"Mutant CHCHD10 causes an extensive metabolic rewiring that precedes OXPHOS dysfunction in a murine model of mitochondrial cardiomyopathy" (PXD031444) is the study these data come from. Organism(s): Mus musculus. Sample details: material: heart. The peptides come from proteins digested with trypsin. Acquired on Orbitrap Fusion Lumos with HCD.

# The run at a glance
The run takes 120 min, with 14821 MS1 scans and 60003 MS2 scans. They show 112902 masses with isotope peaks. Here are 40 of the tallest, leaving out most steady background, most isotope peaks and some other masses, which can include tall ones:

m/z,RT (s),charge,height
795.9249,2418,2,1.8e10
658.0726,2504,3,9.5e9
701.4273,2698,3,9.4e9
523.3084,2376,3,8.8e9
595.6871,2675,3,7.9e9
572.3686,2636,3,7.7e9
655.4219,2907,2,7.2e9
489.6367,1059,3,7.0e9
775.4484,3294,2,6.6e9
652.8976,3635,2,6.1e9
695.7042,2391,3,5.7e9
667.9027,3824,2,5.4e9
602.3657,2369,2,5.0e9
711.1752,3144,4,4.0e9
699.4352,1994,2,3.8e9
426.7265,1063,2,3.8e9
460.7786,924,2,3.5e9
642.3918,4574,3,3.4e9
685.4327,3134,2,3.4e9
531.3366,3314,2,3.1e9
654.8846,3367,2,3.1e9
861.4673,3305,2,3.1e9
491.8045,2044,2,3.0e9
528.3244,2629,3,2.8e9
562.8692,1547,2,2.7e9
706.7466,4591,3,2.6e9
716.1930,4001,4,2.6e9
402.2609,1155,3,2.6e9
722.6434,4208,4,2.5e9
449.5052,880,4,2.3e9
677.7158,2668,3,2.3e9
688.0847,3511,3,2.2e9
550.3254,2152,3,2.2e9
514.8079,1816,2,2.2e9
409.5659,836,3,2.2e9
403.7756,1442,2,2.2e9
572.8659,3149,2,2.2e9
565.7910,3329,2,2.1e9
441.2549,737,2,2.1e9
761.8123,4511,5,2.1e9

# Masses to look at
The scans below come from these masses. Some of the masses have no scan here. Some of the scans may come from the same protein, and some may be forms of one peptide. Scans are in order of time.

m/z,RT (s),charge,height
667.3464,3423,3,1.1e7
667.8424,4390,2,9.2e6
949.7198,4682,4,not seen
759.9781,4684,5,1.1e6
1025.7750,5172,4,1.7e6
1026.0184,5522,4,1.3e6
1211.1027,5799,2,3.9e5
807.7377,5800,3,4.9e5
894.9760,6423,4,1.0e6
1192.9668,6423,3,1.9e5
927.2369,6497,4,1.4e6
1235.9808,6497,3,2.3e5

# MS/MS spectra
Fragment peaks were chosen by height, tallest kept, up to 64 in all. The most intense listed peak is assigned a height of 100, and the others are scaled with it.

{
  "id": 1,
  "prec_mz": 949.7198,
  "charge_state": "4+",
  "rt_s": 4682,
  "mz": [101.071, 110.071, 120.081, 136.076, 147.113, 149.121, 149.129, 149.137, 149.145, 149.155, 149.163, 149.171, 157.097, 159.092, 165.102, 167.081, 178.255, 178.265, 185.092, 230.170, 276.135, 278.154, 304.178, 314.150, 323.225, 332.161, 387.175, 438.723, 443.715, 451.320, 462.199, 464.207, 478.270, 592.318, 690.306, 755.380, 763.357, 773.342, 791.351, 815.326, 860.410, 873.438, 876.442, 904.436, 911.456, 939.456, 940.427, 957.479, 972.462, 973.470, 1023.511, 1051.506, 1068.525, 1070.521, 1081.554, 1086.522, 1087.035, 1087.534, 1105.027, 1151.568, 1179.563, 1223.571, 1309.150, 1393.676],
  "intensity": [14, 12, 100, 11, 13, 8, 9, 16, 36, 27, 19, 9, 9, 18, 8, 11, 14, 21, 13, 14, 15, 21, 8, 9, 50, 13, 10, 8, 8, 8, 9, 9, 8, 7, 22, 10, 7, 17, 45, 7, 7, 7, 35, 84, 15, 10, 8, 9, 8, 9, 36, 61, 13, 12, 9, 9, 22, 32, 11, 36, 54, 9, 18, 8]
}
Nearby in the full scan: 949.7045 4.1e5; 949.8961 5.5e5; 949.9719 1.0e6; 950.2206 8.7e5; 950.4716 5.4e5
Interpreted peaks: y1 = 451.320, y17++ = 1087.035, y21++ = 1309.150, b2 = 304.178, b3 = 464.207, b5 = 690.306, b6 = 791.351, b7 = 904.436, b8 = 1051.506, b9 = 1179.563, b6-H2O = 773.342, b6-H2O++ = 387.175, b7-H2O++ = 443.715, a6 = 763.357, a7 = 876.442, a8 = 1023.511, a9 = 1151.568, int(PS-CO) = 157.097, int(PS-H2O) = 167.081, int(PS) = 185.092, int(FQ) = 276.135, int(PSF-H2O) = 314.150, int(PSF) = 332.161, imm(Q) = 101.071, imm(H) = 110.071, imm(F) = 120.081, imm(Y) = 136.076, y17++ 13C = 1087.534
Hits:
#1 FRC(+57.02)PETLFQPSFIGMESAGIHETTYNSIMK(+304.21) (90%)
Protein: Actin, aortic smooth muscle (Acta2, P62737) (or a close relative)

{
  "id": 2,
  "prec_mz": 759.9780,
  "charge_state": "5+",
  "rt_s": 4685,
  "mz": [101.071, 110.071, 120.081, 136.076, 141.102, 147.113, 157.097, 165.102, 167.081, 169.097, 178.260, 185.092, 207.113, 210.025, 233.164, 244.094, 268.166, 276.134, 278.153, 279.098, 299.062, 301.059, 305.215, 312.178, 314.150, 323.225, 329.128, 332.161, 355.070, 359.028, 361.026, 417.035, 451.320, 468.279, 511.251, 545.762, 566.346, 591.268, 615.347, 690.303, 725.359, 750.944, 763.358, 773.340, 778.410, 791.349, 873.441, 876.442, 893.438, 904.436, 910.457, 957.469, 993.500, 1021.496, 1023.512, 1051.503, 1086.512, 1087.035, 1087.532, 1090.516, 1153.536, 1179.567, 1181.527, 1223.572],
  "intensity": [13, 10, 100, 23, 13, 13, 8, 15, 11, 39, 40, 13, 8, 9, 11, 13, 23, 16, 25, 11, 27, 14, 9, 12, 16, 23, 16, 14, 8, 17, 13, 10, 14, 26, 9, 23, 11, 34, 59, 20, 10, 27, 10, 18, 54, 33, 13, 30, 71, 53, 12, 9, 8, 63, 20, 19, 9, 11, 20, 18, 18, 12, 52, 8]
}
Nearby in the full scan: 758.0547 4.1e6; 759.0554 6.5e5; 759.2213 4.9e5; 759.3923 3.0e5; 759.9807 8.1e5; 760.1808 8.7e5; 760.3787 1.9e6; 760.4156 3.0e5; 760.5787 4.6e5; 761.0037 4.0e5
Same neutral mass as scan 1, in a different charge state and at about the same time. The peaks in common include scan 1's b5, b6, b7, b8, b9, y1 and y17++.
Interpreted peaks: y1 = 451.320, y17++ = 1087.035, b5 = 690.303, b6 = 791.349, b7 = 904.436, b8 = 1051.503, b9 = 1179.567, b6-H2O = 773.340, a6 = 763.358, a7 = 876.442, a8 = 1023.512, int(PSF-H2O) = 314.150, int(PSF) = 332.161, imm(Q) = 101.071, imm(H) = 110.071, imm(F) = 120.081, imm(Y) = 136.076, tag ion = 305.215, y17++ 13C = 1087.532
Hits:
#1 FRC(+57.02)PETLFQPSFIGMESAGIHETTYNSIMK(+304.21) (60%)
Protein: Actin, aortic smooth muscle (Acta2, P62737) (or a close relative), if the peptide is right

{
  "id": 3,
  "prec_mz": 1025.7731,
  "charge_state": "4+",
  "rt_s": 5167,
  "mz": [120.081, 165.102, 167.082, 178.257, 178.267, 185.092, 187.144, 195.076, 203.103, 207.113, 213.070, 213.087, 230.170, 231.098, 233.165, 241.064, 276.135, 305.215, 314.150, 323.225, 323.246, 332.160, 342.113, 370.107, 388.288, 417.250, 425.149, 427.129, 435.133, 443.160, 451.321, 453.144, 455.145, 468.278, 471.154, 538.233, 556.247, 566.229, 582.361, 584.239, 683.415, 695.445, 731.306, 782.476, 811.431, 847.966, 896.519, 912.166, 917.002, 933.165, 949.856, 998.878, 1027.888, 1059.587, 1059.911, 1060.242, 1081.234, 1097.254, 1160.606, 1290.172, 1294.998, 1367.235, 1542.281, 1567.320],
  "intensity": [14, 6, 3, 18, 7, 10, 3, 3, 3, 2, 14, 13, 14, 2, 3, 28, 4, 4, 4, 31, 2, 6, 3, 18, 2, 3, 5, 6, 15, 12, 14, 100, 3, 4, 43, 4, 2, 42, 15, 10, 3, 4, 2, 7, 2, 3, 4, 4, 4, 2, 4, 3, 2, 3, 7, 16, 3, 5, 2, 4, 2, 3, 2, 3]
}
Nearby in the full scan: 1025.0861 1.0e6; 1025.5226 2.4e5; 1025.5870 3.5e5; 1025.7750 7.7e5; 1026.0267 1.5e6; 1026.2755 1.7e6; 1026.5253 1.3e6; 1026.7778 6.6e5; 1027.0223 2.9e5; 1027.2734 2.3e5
Interpreted peaks: y1 = 451.321, y2 = 582.361, y3 = 695.445, y4 = 782.476, y5 = 896.519, y6 = 1059.587, imm(F) = 120.081, tag ion = 305.215
Hits:
#1 (+304.21)-FRC(+57.02)PETLFQPSFIGMESAGIHETTYNSIMK(+304.21) (60%)
Protein: Actin, aortic smooth muscle (Acta2, P62737) (or a close relative), if the peptide is right

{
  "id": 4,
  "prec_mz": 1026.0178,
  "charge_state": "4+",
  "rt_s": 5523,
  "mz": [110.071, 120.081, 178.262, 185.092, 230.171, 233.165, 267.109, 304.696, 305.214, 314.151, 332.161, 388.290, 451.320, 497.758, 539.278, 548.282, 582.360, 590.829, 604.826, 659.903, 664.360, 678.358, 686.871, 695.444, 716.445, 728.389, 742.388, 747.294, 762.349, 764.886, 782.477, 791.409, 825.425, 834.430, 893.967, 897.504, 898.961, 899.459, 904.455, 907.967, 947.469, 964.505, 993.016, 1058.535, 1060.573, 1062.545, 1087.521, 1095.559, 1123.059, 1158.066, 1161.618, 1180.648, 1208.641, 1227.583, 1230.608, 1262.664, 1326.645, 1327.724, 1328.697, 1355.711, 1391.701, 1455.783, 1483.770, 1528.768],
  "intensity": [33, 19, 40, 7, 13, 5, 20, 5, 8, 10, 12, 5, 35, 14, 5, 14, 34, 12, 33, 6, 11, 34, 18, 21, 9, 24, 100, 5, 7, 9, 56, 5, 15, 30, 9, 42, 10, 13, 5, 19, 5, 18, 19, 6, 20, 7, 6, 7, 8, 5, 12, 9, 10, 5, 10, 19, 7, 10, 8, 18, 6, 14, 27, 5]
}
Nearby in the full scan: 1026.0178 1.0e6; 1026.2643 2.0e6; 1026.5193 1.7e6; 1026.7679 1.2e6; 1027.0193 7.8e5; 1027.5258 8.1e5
Interpreted peaks: y1 = 451.320, y2 = 582.360, y3 = 695.444, y4 = 782.477, y5 = 897.504, y6 = 1060.573, y7 = 1161.618, y8 = 1262.664, y9 = 1391.701, y10 = 1528.768, y10++ = 764.886, y17++ = 1087.521, b2++ = 304.696, b5++ = 497.758, b6 = 1095.559, b6++ = 548.282, b7 = 1208.641, b7++ = 604.826, b8 = 1355.711, b8++ = 678.358, b9 = 1483.770, b9++ = 742.388, b11++ = 834.430, b12++ = 907.967, b13++ = 964.505, b14++ = 993.016, b15++ = 1058.535, b16++ = 1123.059, b19++ = 1230.608, b6-H2O++ = 539.278, b11-H2O++ = 825.425, b12-H2O++ = 898.961, b12-NH3++ = 899.459, b17-NH3++ = 1158.066, a7 = 1180.648, a8 = 1327.724, a9 = 1455.783, int(PS) = 185.092, int(HE) = 267.109, int(PSF-H2O) = 314.151, int(PSF) = 332.161, imm(H) = 110.071, imm(F) = 120.081, tag ion = 305.214
Hits:
#1 (+304.21)-FRC(+57.02)PETLFQPSFIGMESAGIHETTYN(+0.98)SIMK(+304.21) (99%)
Protein: Actin, aortic smooth muscle (Acta2, P62737) (or a close relative)

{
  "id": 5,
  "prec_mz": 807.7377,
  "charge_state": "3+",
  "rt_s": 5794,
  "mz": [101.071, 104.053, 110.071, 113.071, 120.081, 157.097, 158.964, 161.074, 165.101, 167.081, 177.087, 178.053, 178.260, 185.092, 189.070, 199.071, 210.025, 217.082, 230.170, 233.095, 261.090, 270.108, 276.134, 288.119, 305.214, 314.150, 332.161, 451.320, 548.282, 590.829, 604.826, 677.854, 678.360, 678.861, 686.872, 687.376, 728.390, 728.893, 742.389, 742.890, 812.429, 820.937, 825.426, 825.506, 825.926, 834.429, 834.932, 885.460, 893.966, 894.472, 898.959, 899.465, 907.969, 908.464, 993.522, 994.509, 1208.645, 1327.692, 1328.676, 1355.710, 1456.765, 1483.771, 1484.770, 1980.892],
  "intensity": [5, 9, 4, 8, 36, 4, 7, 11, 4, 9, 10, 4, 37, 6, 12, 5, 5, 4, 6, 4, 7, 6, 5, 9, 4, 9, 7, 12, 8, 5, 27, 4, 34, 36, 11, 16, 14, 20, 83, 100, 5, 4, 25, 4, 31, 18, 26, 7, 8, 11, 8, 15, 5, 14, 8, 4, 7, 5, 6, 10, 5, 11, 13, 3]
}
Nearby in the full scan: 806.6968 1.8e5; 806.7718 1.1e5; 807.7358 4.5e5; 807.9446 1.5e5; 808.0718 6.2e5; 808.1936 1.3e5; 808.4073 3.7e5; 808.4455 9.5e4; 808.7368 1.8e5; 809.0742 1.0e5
Compared with scan 4, this peptide measures about 1679.85 Da lighter. Shared peaks include scan 4's b7, b7++, b8, b8++, b9, b9++, b11++ and b12++.
Interpreted peaks: y2 = 177.087, b5 = 994.509, b6++ = 548.282, b7 = 1208.645, b7++ = 604.826, b8 = 1355.710, b8++ = 678.360, b9 = 1483.771, b9++ = 742.389, b11++ = 834.429, b12++ = 907.969, y3-H2O = 288.119, b11-H2O++ = 825.426, b11-NH3++ = 825.926, b12-H2O++ = 898.959, int(PS-CO) = 157.097, int(GM-CO) = 161.074, int(PS-H2O) = 167.081, int(PS) = 185.092, int(GM) = 189.070, int(ES-H2O) = 199.071, int(ES) = 217.082, int(ME-CO) = 233.095, int(ME) = 261.090, int(FQ) = 276.134, int(PSF-H2O) = 314.150, int(PSF) = 332.161, imm(Q) = 101.071, imm(M) = 104.053, imm(F) = 120.081, tag ion = 305.214, b8++ 13C = 678.861, b9++ 13C = 742.890, b11++ 13C = 834.932, b12-H2O++ 13C = 899.465, b9 13C = 1484.770
Hits:
#1 (+304.21)-FRC(+57.02)PETLFQPSFIGMESA (90%)
Protein: Actin, aortic smooth muscle (Acta2, P62737) (or a close relative)

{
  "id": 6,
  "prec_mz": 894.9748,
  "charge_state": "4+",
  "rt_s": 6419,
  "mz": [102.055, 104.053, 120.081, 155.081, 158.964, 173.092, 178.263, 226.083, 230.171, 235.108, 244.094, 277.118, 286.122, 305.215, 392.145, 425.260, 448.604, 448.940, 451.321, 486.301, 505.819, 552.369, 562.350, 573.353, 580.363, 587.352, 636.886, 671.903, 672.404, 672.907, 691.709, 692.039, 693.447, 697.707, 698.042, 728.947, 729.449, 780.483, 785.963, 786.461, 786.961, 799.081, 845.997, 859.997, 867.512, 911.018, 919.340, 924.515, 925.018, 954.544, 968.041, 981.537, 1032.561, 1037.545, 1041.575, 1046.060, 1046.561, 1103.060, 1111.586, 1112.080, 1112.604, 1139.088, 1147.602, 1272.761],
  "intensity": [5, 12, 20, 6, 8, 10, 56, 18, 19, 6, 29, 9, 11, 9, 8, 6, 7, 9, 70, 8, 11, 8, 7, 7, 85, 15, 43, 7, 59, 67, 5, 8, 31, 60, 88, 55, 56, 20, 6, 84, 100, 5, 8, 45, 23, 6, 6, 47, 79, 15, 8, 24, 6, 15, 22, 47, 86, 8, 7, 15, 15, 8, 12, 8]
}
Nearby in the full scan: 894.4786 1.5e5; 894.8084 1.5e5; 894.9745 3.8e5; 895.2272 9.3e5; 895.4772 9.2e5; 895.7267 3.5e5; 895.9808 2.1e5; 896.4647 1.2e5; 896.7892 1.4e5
Interpreted peaks: y1 = 451.321, y2 = 580.363, y3 = 693.447, y4 = 780.483, y5 = 867.512, y6 = 954.544, y7 = 1041.575, y8 = 1112.604, b3++ = 505.819, b4++ = 587.352, b5 = 1272.761, b5++ = 636.886, b6++ = 672.404, b7++ = 728.947, b8++ = 786.461, b9++ = 859.997, b10++ = 924.515, b11++ = 981.537, b12++ = 1046.060, b13++ = 1111.586, y2-H2O = 562.350, b12-NH3++ = 1037.545, b13-NH3++ = 1103.060, int(AT-H2O) = 155.081, int(AT) = 173.092, int(EN-H2O) = 226.083, int(EN) = 244.094, int(FE) = 277.118, int(DFE) = 392.145, imm(E) = 102.055, imm(M) = 104.053, imm(F) = 120.081, tag ion = 305.215, b6++ 13C = 672.907, b7++ 13C = 729.449, b8++ 13C = 786.961, b10++ 13C = 925.018, b12++ 13C = 1046.561, b13++ 13C = 1112.080
Hits:
#1 (+304.21)-K(+304.21)LC(+57.02)YVALDFENEMATAASSSSLEK(+304.21) (99%)
Protein: Actin, aortic smooth muscle (Acta2, P62737) (or a close relative)

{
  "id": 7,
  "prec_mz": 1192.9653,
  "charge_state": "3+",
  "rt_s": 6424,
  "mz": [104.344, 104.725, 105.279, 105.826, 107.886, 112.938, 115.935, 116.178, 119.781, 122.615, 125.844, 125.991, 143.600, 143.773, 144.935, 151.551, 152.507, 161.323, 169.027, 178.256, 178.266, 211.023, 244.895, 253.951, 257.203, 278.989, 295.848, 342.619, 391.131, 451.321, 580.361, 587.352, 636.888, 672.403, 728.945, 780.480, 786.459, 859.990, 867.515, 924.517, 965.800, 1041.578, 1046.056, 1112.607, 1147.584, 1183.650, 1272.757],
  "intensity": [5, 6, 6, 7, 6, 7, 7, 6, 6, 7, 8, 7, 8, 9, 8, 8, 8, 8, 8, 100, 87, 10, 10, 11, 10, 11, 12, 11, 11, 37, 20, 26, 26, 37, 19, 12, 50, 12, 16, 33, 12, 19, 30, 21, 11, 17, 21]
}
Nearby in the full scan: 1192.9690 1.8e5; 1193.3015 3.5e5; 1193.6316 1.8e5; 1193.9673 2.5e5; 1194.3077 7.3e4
Same neutral mass as scan 6, at another charge and at about the same time. Shared peaks include scan 6's b10++, b12++, y1, y2, y4, y5, y7 and y8.
Interpreted peaks: y1 = 451.321, y2 = 580.361, y4 = 780.480, y5 = 867.515, y7 = 1041.578, y8 = 1112.607, y9 = 1183.650, b4++ = 587.352, b5 = 1272.757, b5++ = 636.888, b6++ = 672.403, b7++ = 728.945, b8++ = 786.459, b9++ = 859.990, b10++ = 924.517, b12++ = 1046.056
Hits:
#1 (+304.21)-K(+304.21)LC(+57.02)YVALDFENEMATAASSSSLEK(+304.21) (99%)
Protein: Actin, aortic smooth muscle (Acta2, P62737) (or a close relative)

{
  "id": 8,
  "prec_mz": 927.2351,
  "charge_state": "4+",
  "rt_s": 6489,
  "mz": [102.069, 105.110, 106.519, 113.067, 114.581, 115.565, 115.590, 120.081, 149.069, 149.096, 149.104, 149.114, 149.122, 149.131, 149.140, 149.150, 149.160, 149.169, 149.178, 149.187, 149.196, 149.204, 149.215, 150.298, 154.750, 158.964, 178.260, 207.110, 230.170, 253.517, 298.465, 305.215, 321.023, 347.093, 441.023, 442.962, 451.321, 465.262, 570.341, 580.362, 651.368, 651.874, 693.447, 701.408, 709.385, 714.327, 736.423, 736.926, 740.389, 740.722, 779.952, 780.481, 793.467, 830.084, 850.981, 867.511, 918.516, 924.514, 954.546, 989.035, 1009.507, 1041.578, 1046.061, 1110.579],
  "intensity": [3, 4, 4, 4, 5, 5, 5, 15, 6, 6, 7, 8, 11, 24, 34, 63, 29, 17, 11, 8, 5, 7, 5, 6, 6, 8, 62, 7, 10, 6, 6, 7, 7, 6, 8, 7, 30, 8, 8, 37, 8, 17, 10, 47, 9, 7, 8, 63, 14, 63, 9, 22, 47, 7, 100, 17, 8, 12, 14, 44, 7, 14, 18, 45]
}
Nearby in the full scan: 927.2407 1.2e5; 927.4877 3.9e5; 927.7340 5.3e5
Compared with scan 7, the neutral mass is about 129.04 Da heavier. The peaks in common include scan 7's y1, y2, y4, y5 and y7. Moved by the same mass, divided by the ion's charge: scan 7's b4++ to 651.874 (b5++ here), b5++ to 701.408 (b6++ here), b6++ to 736.926 (b7++ here), b7++ to 793.467 (b8++ here), b8++ to 850.981 (b9++ here).
Interpreted peaks: y1 = 451.321, y2 = 580.362, y3 = 693.447, y4 = 780.481, y5 = 867.511, y6 = 954.546, y7 = 1041.578, b4++ = 570.341, b5++ = 651.874, b6++ = 701.408, b7++ = 736.926, b8++ = 793.467, b9++ = 850.981, b10++ = 924.514, b11++ = 989.035, b12++ = 1046.061, b13++ = 1110.579, imm(F) = 120.081, tag ion = 305.215
Hits:
#1 (+304.21)-EK(+304.21)LC(+57.02)YVALDFENEMATAASSSSLEK(+304.21) (99%)
Protein: Actin, aortic smooth muscle (Acta2, P62737) (or a close relative)

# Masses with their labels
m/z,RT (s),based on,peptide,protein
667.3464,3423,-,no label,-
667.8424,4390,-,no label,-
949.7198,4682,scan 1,FRC(+57.02)PETLFQPSFIGMESAGIHETTYNSIMK(+304.21),Acta2 (or a close relative)
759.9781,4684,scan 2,FRC(+57.02)PETLFQPSFIGMESAGIHETTYNSIMK(+304.21) (uncertain),"Acta2 (or a close relative), if the peptide is right"
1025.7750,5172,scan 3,(+304.21)-FRC(+57.02)PETLFQPSFIGMESAGIHETTYNSIMK(+304.21) (uncertain),"Acta2 (or a close relative), if the peptide is right"
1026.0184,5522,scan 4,(+304.21)-FRC(+57.02)PETLFQPSFIGMESAGIHETTYN(+0.98)SIMK(+304.21),Acta2 (or a close relative)
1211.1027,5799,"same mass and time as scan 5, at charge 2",(+304.21)-FRC(+57.02)PETLFQPSFIGMESA,Acta2 (or a close relative)
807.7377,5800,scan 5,(+304.21)-FRC(+57.02)PETLFQPSFIGMESA,Acta2 (or a close relative)
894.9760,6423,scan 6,(+304.21)-K(+304.21)LC(+57.02)YVALDFENEMATAASSSSLEK(+304.21),Acta2 (or a close relative)
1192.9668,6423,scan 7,(+304.21)-K(+304.21)LC(+57.02)YVALDFENEMATAASSSSLEK(+304.21),Acta2 (or a close relative)
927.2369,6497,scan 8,(+304.21)-EK(+304.21)LC(+57.02)YVALDFENEMATAASSSSLEK(+304.21),Acta2 (or a close relative)
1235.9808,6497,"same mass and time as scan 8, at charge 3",(+304.21)-EK(+304.21)LC(+57.02)YVALDFENEMATAASSSSLEK(+304.21),Acta2 (or a close relative)

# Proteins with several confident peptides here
- Scans 1, 4, 5, 6, 7 and 8: 4 peptides of Actin, aortic smooth muscle (Acta2, P62737). These scans cover residues 216-240 and 257-286 of its 377 residues. Each could also come from a close relative. Scans 2 and 3 may belong here too.